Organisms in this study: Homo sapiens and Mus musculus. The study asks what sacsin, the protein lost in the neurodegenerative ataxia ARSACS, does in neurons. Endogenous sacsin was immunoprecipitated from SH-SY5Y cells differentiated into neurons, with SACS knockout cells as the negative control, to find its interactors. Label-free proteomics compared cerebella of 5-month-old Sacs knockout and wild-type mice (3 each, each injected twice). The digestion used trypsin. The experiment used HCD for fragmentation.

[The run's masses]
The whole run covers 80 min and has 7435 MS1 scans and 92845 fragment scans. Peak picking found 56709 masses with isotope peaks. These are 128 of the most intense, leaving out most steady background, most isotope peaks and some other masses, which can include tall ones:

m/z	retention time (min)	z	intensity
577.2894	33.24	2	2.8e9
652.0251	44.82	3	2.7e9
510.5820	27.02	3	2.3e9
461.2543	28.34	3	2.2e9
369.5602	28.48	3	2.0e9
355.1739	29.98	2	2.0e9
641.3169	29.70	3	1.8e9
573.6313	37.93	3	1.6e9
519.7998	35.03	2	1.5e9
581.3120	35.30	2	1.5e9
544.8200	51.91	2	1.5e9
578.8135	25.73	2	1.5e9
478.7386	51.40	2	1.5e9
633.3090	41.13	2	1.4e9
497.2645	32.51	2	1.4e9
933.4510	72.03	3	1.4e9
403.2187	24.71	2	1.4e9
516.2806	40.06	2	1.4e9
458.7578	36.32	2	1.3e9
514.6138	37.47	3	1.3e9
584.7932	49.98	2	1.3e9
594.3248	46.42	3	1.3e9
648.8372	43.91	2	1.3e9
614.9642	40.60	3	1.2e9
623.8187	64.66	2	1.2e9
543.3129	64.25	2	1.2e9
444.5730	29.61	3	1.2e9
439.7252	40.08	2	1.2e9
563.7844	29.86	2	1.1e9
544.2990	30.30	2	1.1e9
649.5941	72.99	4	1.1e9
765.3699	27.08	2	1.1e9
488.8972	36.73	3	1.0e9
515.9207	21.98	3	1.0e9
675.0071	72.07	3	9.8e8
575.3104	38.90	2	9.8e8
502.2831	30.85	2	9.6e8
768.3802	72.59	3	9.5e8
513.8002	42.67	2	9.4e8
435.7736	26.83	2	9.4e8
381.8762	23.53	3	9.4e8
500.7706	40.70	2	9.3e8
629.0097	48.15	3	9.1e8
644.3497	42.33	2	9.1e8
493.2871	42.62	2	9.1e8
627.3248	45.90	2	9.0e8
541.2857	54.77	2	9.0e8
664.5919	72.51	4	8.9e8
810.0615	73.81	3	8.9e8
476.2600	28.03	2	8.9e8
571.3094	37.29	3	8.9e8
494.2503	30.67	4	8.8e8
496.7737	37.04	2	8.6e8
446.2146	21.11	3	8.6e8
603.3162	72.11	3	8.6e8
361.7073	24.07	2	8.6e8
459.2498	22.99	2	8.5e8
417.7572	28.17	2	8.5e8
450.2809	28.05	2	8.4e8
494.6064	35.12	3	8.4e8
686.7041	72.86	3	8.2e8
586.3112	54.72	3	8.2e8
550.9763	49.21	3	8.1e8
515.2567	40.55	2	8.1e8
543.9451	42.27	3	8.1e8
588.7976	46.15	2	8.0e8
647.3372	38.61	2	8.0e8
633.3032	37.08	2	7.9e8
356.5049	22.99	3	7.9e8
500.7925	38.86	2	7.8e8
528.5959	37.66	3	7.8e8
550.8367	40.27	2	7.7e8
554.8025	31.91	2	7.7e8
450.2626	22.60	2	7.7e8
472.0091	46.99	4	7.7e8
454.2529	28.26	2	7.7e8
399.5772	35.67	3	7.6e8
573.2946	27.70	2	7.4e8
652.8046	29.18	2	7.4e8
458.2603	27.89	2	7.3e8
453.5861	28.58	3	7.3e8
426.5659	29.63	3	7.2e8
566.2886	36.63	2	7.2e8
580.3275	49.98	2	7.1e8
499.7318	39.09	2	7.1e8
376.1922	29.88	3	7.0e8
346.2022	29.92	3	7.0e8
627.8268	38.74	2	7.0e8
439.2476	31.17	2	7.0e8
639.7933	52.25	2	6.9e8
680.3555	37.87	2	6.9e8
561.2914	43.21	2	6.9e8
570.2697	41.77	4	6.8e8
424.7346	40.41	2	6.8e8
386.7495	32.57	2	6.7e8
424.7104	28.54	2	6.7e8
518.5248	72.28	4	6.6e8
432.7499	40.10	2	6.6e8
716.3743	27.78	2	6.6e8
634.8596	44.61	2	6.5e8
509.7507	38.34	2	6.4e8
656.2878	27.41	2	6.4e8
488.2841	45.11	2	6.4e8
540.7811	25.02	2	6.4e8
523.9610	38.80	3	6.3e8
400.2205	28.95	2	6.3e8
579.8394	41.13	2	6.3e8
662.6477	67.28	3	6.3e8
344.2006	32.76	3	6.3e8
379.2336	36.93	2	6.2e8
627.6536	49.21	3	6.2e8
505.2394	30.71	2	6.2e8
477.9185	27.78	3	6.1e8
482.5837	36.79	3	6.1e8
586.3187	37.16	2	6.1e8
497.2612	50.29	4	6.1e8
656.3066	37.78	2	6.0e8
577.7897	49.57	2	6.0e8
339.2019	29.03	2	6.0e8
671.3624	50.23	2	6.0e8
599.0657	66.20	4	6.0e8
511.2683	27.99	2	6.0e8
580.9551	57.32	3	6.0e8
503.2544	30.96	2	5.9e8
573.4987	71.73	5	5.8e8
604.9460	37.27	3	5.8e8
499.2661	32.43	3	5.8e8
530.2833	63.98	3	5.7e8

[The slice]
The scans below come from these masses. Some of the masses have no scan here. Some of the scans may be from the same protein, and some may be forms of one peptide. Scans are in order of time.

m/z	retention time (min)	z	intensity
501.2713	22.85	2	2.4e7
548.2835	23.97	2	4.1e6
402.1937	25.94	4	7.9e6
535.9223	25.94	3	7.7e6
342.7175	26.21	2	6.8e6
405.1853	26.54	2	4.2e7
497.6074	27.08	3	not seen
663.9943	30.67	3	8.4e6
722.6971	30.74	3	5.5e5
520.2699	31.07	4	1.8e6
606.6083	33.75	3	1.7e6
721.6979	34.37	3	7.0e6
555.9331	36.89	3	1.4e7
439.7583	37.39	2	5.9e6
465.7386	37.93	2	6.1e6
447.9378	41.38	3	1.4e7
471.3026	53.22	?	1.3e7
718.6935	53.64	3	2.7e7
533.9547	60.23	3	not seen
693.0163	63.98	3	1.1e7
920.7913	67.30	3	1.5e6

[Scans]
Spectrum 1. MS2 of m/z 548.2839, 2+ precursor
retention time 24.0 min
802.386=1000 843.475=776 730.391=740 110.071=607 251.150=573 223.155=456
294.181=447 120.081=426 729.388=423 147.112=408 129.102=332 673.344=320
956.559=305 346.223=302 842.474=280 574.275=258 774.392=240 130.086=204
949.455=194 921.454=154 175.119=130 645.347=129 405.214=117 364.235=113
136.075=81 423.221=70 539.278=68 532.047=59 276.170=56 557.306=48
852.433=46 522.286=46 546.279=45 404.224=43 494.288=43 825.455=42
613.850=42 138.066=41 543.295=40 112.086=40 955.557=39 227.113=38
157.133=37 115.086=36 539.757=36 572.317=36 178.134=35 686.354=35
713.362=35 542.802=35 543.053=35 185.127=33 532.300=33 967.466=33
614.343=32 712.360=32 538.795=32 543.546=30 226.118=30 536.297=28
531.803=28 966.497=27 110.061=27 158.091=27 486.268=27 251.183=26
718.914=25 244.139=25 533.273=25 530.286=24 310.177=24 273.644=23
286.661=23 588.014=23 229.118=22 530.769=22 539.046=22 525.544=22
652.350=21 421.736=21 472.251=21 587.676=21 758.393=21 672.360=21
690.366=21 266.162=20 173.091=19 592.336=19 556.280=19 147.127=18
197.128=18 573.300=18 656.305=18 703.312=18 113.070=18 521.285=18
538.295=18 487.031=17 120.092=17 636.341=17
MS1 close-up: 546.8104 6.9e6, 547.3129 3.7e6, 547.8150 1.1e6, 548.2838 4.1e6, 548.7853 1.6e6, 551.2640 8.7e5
Best candidate: SRGCAVVEFK
Certainty: very high, 99%
Protein: Heterogeneous nuclear ribonucleoprotein M (Hnrnpm, Q9D0E1)
Labelled peaks:
147.112	y1
294.181	y2
423.221	y3
522.286	y4
852.433	y8
244.139	b2
574.275	b6
673.344	b7
802.386	b8
949.455	b9
129.102	y1-H2O
130.086	y1-NH3
276.170	y2-H2O
405.214	y3-H2O
227.113	b2-NH3
546.279	a6
645.347	a7
774.392	a8
921.454	a9
539.278	precursor-H2O 2+
112.086	imm(R-NH3)
120.081	imm(F)

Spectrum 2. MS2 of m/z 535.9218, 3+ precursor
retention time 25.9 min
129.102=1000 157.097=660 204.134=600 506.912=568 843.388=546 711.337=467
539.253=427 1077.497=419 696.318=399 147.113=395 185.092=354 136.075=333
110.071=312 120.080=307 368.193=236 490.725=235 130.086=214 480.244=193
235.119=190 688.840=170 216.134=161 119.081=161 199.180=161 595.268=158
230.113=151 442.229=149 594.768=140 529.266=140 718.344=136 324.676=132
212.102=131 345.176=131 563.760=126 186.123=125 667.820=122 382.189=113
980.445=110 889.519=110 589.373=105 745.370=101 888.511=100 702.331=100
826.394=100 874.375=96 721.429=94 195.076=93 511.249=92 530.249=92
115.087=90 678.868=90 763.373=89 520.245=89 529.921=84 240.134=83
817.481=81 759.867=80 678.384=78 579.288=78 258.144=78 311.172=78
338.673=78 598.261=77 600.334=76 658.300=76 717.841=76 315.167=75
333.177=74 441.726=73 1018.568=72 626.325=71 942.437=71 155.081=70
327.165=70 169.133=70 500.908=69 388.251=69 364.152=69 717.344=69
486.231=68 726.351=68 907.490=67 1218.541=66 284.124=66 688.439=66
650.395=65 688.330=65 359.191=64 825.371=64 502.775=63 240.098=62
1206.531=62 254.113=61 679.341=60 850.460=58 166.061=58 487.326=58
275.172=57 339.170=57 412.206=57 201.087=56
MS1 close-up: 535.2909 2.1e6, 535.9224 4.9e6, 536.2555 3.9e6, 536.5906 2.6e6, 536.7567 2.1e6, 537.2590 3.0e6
Best candidate: SPSKEPHFTDFEGK
Certainty: very high, 99%
Protein: Sodium-coupled neutral amino acid transporter 3 (Slc38a3, Q9DCP2)
Labelled peaks:
147.113	y1
204.134	y2
333.177	y3
480.244	y4
595.268	y5
696.318	y6
843.388	y7
980.445	y8
490.725	y8 2+
1077.497	y9
539.253	y9 2+
1206.531	y10
667.820	y11 2+
711.337	y12 2+
759.867	y13 2+
506.912	y13 3+
185.092	b2
529.266	b5
763.373	b7
382.189	b7 2+
563.760	b10 2+
129.102	y1-H2O
130.086	y1-NH3
186.123	y2-H2O
315.167	y3-H2O
825.371	y7-H2O
594.768	y10-H2O 2+
702.331	y12-H2O 2+
254.113	b3-H2O
511.249	b5-H2O
157.097	a2
529.921	precursor-H2O 3+
530.249	precursor-NH3 3+
216.134	internal-SK
235.119	internal-PH
240.134	internal-KE-H2O
258.144	internal-KE
327.165	internal-SKE-H2O
345.176	internal-SKE
364.152	internal-FTD
442.229	internal-PSKE
598.261	internal-PHFTD
110.071	imm(H)
120.080	imm(F)

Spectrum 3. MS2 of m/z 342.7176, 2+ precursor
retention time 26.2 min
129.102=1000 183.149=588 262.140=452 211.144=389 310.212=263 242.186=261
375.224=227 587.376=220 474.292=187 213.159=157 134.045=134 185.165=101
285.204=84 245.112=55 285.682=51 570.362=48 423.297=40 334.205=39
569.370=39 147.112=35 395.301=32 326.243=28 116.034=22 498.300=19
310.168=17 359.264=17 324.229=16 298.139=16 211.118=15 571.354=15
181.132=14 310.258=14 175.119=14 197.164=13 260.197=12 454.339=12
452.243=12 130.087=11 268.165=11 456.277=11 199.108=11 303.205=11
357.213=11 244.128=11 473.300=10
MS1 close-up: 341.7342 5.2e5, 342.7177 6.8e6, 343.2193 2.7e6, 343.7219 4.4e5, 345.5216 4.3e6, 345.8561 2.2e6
Best candidate: LPVGSLV
Certainty: high, 85%
Other candidates: something unlisted (very low, 15%)
Protein: Epiphycan (EPYC, Q99645, Homo sapiens)
Labelled peaks:
375.224	y4
474.292	y5
211.144	b2
310.212	b3
213.159	y2-H2O
357.213	y4-H2O
456.277	y5-H2O
183.149	a2
334.205	precursor-NH3 2+
244.128	internal-VGS

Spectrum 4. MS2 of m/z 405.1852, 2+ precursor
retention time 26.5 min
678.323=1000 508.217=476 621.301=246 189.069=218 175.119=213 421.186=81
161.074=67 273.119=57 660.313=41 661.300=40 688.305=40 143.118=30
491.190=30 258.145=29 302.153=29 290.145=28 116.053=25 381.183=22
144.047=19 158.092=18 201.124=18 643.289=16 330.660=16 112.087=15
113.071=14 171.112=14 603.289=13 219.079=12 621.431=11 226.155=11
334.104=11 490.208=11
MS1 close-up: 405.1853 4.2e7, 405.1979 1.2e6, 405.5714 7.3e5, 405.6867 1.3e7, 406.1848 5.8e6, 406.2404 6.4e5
Best candidate: MGLSMDR
Certainty: very high, 99%
Protein: Heterogeneous nuclear ribonucleoprotein M (Hnrnpm, Q9D0E1) (or a close relative)
Labelled peaks:
175.119	y1
290.145	y2
421.186	y3
508.217	y4
621.301	y5
678.323	y6
189.069	b2
302.153	b3
158.092	y1-NH3
273.119	y2-NH3
490.208	y4-H2O
491.190	y4-NH3
603.289	y5-H2O
660.313	y6-H2O
661.300	y6-NH3
330.660	y6-H2O 2+
161.074	a2
143.118	internal-GL-CO
171.112	internal-GL
201.124	internal-LS
219.079	internal-SM
258.145	internal-GLS
334.104	internal-SMD
112.087	imm(R-NH3)

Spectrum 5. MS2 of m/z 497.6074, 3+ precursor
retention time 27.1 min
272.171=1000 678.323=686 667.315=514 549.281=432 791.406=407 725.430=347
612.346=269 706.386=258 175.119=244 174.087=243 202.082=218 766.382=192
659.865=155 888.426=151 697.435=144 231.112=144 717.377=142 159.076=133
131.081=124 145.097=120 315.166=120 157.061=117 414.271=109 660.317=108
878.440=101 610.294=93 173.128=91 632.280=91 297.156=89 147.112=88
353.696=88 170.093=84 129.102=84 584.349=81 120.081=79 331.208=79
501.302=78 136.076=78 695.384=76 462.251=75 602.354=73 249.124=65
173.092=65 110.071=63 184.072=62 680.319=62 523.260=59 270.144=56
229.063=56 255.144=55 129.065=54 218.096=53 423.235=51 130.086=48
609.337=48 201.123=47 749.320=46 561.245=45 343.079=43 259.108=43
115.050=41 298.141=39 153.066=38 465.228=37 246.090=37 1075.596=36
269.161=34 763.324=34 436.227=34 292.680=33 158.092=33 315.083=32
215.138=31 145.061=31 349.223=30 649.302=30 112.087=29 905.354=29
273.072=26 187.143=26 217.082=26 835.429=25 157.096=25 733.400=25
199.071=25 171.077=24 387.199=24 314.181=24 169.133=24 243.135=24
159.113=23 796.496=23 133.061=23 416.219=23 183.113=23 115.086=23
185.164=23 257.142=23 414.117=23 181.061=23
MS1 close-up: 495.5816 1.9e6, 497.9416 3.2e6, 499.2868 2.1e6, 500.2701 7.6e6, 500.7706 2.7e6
Best candidate: TASRPVIVGSSNFR
Certainty: very high, 99%
Protein: Phosphatidylinositol-3,5-bisphosphate 3-phosphatase MTMR6 (Mtmr6, Q8VE11)
Labelled peaks:
175.119	y1
436.227	y3
523.260	y4
610.294	y5
667.315	y6
766.382	y7
1075.596	y10
659.865	y12 2+
695.384	y13 2+
173.092	b2
416.219	b4
257.142	b5 2+
612.346	b6
725.430	b7
158.092	y1-NH3
649.302	y6-H2O
145.097	a2
584.349	a6
697.435	a7
112.087	imm(R-NH3)
120.081	imm(F)
Probably co-isolated: NSLESMGVR/2 at m/z 496.74, with b2 202.082, b3 315.166, y3 331.208, y4 462.251, y5 549.281, y6 678.323, y7 791.406, y8 878.440

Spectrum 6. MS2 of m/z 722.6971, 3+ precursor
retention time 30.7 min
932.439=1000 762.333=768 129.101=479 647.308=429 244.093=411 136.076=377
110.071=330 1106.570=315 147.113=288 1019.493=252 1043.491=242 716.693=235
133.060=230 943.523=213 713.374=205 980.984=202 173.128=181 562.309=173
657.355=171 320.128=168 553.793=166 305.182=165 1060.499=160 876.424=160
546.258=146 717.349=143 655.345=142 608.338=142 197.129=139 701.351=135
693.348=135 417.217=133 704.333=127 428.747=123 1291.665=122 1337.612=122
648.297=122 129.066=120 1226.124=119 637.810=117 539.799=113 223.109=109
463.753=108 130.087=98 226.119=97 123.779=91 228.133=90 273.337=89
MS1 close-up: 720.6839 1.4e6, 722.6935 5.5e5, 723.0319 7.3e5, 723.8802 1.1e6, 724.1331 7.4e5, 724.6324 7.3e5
Best candidate: KTERLEVSYQGLDTENQR
Certainty: very high, 99%
Protein: Girdin (Ccdc88a, Q5SNZ0)
Labelled peaks:
417.217	y3
546.258	y4
647.308	y5
762.333	y6
932.439	y8
1060.499	y9
1019.493	y17 2+
428.747	b7 2+
943.523	b8
1106.570	b9
553.793	b9 2+
1291.665	b11
463.753	b8-NH3 2+
716.693	precursor-H2O 3+
244.093	internal-EN
136.076	imm(Y)

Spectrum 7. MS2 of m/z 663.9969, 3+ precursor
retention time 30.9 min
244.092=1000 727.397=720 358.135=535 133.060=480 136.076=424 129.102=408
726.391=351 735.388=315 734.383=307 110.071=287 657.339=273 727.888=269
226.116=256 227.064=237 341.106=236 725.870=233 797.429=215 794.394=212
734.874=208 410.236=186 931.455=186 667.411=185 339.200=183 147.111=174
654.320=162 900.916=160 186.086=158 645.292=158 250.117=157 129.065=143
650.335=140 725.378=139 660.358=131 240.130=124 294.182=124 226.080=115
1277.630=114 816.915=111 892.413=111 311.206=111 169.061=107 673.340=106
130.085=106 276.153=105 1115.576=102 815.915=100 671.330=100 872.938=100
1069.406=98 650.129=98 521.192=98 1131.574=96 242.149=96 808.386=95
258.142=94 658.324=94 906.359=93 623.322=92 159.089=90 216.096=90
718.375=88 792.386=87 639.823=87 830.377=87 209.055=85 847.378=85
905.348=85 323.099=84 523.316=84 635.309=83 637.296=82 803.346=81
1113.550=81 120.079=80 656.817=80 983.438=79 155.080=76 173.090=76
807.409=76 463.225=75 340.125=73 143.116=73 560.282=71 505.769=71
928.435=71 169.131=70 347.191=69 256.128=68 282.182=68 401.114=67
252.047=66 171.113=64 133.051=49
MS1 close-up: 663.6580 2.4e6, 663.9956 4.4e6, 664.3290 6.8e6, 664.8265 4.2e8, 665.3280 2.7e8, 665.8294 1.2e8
Best candidate: unidentified

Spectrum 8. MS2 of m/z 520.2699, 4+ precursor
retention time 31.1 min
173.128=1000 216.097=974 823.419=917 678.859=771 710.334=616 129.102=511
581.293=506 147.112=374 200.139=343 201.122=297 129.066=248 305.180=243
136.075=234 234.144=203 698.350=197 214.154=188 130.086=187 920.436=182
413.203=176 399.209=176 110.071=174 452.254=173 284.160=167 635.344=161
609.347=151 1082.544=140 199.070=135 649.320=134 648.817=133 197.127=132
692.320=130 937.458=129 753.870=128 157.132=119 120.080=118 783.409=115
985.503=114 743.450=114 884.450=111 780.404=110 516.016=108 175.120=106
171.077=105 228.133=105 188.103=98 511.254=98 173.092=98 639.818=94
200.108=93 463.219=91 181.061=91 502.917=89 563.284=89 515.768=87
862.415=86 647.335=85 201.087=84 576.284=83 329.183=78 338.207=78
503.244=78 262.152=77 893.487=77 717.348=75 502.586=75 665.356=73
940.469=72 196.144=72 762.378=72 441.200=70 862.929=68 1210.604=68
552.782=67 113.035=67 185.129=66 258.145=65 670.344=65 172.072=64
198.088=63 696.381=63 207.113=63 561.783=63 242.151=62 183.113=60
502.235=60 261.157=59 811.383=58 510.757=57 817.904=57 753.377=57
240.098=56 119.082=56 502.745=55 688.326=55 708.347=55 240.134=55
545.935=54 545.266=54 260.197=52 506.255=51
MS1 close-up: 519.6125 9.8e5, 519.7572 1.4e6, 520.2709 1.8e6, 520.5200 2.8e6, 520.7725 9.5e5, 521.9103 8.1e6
Best candidate: QLLAEQVSSHTTSSPLHSR
Certainty: very high, 99%
Protein: Syntaxin-16 (Stx16, Q8BVI5)
Labelled peaks:
175.120	y1
262.152	y2
399.209	y3
200.108	y3 2+
609.347	y5
305.180	y5 2+
696.381	y6
783.409	y7
884.450	y8
985.503	y9
561.783	y10 2+
648.817	y12 2+
698.350	y13 2+
762.378	y14 2+
862.415	y16 2+
242.151	b2
552.782	y10-H2O 2+
753.377	y14-H2O 2+
753.870	y14-NH3 2+
817.904	y15-H2O 2+
338.207	b3-NH3
665.356	b6-H2O
639.818	b12-NH3 2+
214.154	a2
515.768	precursor-H2O 4+
516.016	precursor-NH3 4+
110.071	imm(H)
649.320	y12 2+ M+1
Probably co-isolated: TNLEEFASK/2 at m/z 519.76, with y1 147.112, b2 216.097, y2 234.144, b3 329.183, y5 581.293, y6 710.334, y7 823.419, y8 937.458

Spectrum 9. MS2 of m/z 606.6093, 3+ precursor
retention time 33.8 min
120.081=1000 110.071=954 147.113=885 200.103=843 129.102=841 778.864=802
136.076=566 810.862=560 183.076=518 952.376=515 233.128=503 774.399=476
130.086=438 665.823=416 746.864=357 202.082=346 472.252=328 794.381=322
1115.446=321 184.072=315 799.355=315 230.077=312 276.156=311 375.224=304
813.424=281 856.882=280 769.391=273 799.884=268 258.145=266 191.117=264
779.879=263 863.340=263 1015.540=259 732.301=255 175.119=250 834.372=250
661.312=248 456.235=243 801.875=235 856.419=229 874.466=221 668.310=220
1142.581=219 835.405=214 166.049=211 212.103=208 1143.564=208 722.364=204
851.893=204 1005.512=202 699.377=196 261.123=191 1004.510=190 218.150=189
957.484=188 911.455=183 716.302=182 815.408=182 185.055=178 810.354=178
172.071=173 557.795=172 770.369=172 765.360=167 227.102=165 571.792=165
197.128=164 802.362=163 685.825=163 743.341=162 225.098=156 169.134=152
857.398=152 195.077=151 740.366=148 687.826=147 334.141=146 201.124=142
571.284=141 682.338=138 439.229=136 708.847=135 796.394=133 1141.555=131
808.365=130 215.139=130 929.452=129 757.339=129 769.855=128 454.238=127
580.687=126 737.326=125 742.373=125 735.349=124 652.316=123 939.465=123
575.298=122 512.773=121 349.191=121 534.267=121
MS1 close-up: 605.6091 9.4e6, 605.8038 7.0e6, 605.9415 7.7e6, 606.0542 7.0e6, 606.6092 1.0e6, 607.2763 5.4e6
Best candidate: no peptide assigned

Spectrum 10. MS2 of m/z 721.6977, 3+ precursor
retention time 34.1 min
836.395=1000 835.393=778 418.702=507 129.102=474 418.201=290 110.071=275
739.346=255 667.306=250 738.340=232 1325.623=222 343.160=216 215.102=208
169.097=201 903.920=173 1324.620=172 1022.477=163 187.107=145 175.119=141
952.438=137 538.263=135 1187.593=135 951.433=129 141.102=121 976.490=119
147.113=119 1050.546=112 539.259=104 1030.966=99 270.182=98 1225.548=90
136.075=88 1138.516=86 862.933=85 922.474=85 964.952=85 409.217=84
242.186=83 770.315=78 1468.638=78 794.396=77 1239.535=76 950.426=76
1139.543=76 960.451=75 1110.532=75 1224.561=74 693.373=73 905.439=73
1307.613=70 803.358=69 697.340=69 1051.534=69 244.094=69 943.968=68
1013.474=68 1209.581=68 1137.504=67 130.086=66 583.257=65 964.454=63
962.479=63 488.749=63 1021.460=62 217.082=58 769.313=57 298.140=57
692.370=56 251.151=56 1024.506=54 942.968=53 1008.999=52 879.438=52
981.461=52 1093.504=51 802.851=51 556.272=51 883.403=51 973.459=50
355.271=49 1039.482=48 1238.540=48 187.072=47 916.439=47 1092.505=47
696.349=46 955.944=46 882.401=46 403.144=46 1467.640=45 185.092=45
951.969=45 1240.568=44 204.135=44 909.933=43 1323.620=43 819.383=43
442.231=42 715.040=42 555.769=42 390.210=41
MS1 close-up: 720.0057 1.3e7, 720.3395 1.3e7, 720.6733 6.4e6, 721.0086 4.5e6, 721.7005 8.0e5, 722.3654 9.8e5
Best candidate: NFASRPYTIHPHGVFYEK
Certainty: high, 90%
Protein: Hephaestin (Heph, Q9Z0Z4)
Labelled peaks:
147.113	y1
879.438	y7
976.490	y8
488.749	y8 2+
794.396	y13 2+
836.395	b7
418.702	b7 2+
1050.546	b9
1187.593	b10
862.933	b15 2+
1008.999	b17 2+
129.102	y1-H2O
130.086	y1-NH3
942.968	y16-NH3 2+
819.383	b7-NH3
110.071	imm(H)
136.075	imm(Y)

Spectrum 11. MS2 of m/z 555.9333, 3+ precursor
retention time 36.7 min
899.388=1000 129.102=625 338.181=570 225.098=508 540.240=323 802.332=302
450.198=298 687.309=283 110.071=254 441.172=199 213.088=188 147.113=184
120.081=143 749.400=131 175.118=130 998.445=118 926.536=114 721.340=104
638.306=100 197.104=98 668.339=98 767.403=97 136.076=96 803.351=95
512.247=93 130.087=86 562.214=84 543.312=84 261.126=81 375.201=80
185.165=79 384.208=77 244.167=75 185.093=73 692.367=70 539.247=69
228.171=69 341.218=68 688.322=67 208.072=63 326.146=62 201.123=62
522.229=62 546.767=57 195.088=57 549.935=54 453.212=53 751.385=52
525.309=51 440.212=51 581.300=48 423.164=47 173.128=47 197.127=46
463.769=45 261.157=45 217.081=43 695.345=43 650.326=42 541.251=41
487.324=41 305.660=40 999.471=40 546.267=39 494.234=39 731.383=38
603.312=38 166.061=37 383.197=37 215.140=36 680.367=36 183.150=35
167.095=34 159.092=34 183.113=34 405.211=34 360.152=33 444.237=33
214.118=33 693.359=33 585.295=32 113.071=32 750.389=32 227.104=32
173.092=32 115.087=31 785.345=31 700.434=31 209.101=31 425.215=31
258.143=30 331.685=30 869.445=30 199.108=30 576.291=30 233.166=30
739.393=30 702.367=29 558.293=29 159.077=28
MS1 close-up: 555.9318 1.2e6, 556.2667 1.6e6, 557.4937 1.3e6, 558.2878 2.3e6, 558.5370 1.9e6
Best candidate: no confident match

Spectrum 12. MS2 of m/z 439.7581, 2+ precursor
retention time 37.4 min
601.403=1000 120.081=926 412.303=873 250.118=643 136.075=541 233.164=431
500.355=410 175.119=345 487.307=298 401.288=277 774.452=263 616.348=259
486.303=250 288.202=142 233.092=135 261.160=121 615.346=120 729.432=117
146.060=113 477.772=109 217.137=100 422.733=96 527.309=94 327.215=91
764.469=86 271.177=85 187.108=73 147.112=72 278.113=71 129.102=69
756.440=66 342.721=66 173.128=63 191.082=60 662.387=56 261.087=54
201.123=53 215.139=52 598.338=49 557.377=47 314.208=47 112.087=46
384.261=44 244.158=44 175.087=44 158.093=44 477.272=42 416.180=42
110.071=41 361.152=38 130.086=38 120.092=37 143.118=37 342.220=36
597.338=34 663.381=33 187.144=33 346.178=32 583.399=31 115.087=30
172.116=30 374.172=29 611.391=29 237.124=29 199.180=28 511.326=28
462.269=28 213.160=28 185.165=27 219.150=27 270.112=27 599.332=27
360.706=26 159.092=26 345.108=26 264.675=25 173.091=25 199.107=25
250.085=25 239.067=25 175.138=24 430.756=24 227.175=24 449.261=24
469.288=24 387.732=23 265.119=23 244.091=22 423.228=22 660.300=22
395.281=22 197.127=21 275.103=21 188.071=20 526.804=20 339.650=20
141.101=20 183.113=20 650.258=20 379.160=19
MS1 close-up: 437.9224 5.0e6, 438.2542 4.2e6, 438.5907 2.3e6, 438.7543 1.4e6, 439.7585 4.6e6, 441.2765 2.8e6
Best candidate: NYTVLLR
Certainty: very high, 99%
Protein: Protein phosphatase 1 regulatory subunit 3F (Ppp1r3f, Q9JIG4)
Labelled peaks:
175.119	y1
288.202	y2
401.288	y3
500.355	y4
601.403	y5
764.469	y6
278.113	b2
379.160	b3
158.093	y1-NH3
271.177	y2-NH3
384.261	y3-NH3
261.087	b2-NH3
361.152	b3-H2O
250.118	a2
430.756	precursor-H2O 2+
314.208	internal-TVL
477.272	internal-YTVL
112.087	imm(R-NH3)
136.075	imm(Y)

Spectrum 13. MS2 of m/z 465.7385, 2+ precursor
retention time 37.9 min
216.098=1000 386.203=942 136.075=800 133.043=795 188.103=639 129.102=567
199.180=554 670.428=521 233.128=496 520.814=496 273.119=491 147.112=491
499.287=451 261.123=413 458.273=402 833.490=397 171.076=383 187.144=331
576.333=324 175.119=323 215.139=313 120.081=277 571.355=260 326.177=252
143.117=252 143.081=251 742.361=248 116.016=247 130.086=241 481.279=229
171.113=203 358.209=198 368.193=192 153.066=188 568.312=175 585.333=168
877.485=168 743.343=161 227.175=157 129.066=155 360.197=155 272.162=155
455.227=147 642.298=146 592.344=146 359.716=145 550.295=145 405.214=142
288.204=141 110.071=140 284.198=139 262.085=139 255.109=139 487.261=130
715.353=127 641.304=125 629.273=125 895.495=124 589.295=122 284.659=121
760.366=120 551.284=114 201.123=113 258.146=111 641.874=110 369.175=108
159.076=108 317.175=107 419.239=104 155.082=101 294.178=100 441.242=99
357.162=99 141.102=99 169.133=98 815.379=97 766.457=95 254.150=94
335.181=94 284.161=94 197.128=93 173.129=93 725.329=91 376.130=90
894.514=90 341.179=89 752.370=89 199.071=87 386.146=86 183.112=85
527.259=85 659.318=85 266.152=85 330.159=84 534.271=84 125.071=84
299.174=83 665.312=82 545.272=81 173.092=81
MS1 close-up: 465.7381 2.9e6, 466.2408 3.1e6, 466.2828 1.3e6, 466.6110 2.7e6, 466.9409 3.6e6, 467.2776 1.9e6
Best candidate: GIGM(+15.99)GNLGPV
Certainty: low, 45%
Other candidates: GIGM(+15.99)GLNGPV (very low, 5%); something unlisted (low, 50%)
Two adjacent residues could be the other way round.
Protein: a variant or close relative of Heterogeneous nuclear ribonucleoprotein M (Hnrnpm, Q9D0E1), if the peptide is right
Labelled peaks, taking the likeliest candidate:
215.139	y2
272.162	y3
499.287	y5
760.366	y8
171.113	b2
659.318	b7
197.128	y2-H2O
254.150	y3-H2O
743.343	y8-NH3
357.162	b4-H2O
368.193	b5-CH4SO
641.304	b7-H2O
642.298	b7-NH3
143.117	a2

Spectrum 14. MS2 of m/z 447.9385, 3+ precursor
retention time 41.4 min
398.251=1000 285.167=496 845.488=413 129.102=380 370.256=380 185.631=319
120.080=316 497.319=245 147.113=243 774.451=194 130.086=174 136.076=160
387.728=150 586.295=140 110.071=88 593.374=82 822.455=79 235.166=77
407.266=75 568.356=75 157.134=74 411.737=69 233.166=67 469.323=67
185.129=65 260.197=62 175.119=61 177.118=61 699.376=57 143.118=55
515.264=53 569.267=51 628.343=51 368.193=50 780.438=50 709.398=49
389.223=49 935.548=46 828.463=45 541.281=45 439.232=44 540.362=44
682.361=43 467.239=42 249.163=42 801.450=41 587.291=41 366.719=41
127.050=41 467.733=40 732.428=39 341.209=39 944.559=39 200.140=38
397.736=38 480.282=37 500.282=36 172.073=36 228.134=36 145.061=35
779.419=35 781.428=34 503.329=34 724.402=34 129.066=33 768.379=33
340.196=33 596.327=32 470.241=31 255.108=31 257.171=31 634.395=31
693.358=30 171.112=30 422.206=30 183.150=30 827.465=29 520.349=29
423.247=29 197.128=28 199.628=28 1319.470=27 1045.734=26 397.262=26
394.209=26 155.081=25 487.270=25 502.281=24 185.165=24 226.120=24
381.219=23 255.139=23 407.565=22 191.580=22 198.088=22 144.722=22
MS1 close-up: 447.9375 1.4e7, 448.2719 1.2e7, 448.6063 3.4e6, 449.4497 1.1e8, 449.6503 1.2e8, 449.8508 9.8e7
Best candidate: RQIVAGT(-18.01)NLFIK
Certainty: high, 85%
Other candidates: something unlisted (very low, 15%)
Protein: Cystatin-B (Cstb, Q62426)
Labelled peaks:
147.113	y1
260.197	y2
407.266	y3
520.349	y4
634.395	y5
774.451	y7
387.728	y7 2+
845.488	y8
423.247	y8 2+
944.559	y9
285.167	b2
398.251	b3
199.628	b3 2+
497.319	b4
249.163	b4 2+
568.356	b5
822.455	b8
411.737	b8 2+
935.548	b9
129.102	y1-H2O
130.086	y1-NH3
828.463	y8-NH3
257.171	a2
370.256	a3
469.323	a4
540.362	a5
129.066	internal-AG
143.118	internal-VA-CO
171.112	internal-VA
198.088	internal-T(-18.01)N
200.140	internal-NL-CO
228.134	internal-NL
255.108	internal-GT(-18.01)N
368.193	internal-GT(-18.01)NL
120.080	imm(F)

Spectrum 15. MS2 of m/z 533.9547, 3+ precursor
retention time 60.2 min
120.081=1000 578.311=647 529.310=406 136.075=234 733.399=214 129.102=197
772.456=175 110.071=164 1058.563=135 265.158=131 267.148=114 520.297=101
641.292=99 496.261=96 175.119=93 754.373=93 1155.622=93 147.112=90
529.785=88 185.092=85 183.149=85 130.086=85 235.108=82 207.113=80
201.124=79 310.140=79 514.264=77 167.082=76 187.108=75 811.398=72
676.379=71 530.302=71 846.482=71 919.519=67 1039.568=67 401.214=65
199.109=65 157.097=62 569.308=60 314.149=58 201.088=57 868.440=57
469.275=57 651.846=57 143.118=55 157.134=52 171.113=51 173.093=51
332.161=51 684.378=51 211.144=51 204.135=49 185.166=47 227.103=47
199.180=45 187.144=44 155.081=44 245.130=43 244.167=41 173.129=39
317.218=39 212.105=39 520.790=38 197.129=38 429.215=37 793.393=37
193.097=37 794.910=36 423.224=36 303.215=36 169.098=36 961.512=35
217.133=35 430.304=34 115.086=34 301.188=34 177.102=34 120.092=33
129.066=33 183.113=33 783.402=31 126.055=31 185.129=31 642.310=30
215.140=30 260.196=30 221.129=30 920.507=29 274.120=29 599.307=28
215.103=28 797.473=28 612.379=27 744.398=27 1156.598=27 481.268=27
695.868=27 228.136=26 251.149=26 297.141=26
Best candidate: IPSFPPDLGFPERK
Certainty: very high, 99%
Protein: NADH dehydrogenase [ubiquinone] 1 beta subcomplex subunit 7 (Ndufb7, Q9CR61)
Labelled peaks:
147.112	y1
303.215	y2
529.310	y4
265.158	y4 2+
676.379	y5
733.399	y6
846.482	y7
961.512	y8
1058.563	y9
529.785	y9 2+
1155.622	y10
578.311	y10 2+
651.846	y11 2+
496.261	y13 3+
211.144	b2
754.373	b7
129.102	y1-H2O
130.086	y1-NH3
569.308	y10-H2O 2+
183.149	a2
143.118	internal-LG-CO
157.097	internal-PS-CO
167.082	internal-PS-H2O
171.113	internal-LG
185.092	internal-PS
199.109	internal-PE-CO
207.113	internal-SF-CO
217.133	internal-FP-CO
227.103	internal-PE
235.108	internal-SF
245.130	internal-FP
310.140	internal-PPD
314.149	internal-PSF-H2O
332.161	internal-PSF
423.224	internal-PPDL
429.215	internal-PSFP
641.292	internal-PSFPPD
120.081	imm(F)

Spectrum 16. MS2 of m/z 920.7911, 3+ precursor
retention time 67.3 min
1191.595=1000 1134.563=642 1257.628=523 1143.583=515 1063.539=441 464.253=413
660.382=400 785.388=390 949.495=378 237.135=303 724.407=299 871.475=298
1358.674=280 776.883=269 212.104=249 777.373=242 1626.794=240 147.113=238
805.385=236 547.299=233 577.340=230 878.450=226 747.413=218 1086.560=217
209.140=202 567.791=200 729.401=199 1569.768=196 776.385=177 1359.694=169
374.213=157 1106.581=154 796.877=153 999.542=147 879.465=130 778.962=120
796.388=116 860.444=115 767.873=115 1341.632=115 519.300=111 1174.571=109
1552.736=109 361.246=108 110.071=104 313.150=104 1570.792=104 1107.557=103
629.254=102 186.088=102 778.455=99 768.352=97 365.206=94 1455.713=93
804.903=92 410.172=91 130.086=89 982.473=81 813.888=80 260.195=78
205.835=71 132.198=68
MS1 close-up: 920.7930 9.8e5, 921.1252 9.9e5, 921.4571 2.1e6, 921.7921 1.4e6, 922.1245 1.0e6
Best candidate: HVGPGVLSMANAGPNTNGSQFFICTIK
Certainty: very high, 99%
Protein: Peptidyl-prolyl cis-trans isomerase F, mitochondrial (Ppif, Q99KR7)
Labelled peaks:
147.113	y1
260.195	y2
361.246	y3
464.253	y4
577.340	y5
724.407	y6
871.475	y7
999.542	y8
1086.560	y9
1143.583	y10
1257.628	y11
1358.674	y12
1569.768	y14
785.388	y14 2+
1626.794	y15
813.888	y15 2+
1107.557	y21 2+
237.135	b2
547.299	b6
660.382	b7
747.413	b8
374.213	b8 2+
878.450	b9
949.495	b10
1063.539	b11
1134.563	b12
567.791	b12 2+
1191.595	b13
130.086	y1-NH3
1341.632	y12-NH3
1455.713	y13-NH3
1552.736	y14-NH3
776.385	y14-H2O 2+
776.883	y14-NH3 2+
804.903	y15-H2O 2+
805.385	y15-NH3 2+
729.401	b8-H2O
365.206	b8-H2O 2+
860.444	b9-H2O
1174.571	b13-NH3
209.140	a2
519.300	a6
1106.581	a12
186.088	internal-AN
212.104	internal-PN
313.150	internal-PNT
110.071	imm(H)

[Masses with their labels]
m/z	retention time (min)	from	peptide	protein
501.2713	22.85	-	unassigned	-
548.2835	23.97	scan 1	SRGCAVVEFK	Hnrnpm
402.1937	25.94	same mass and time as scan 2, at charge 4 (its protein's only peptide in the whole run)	SPSKEPHFTDFEGK	Slc38a3 (rests on one peptide)
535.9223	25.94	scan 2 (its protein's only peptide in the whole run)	SPSKEPHFTDFEGK	Slc38a3 (rests on one peptide)
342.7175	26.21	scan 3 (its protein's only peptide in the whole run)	LPVGSLV	EPYC (rests on one peptide)
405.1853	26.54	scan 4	MGLSMDR	Hnrnpm (or a close relative)
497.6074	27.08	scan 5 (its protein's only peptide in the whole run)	TASRPVIVGSSNFR	Mtmr6 (rests on one peptide)
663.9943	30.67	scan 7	unassigned	-
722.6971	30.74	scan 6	KTERLEVSYQGLDTENQR	Ccdc88a
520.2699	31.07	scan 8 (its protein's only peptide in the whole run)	QLLAEQVSSHTTSSPLHSR	Stx16 (rests on one peptide)
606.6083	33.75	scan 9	unassigned	-
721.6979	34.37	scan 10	NFASRPYTIHPHGVFYEK	Heph
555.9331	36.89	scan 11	unassigned	-
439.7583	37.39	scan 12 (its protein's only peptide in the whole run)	NYTVLLR	Ppp1r3f (rests on one peptide)
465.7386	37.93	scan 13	GIGM(+15.99)GNLGPV (only a guess)	a variant or close relative of Hnrnpm, if the peptide is right
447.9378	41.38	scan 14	RQIVAGT(-18.01)NLFIK	Cstb
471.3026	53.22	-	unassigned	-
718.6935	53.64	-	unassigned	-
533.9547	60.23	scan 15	IPSFPPDLGFPERK	Ndufb7
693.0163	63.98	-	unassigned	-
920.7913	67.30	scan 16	HVGPGVLSMANAGPNTNGSQFFICTIK	Ppif

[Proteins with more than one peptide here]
- Scans 1 and 4: 2 peptides of Heterogeneous nuclear ribonucleoprotein M (Hnrnpm, Q9D0E1). These scans cover residues 110-119 and 524-530 of its 729 residues. 1 of the peptides could also come from a close relative. Scan 13 may belong here too.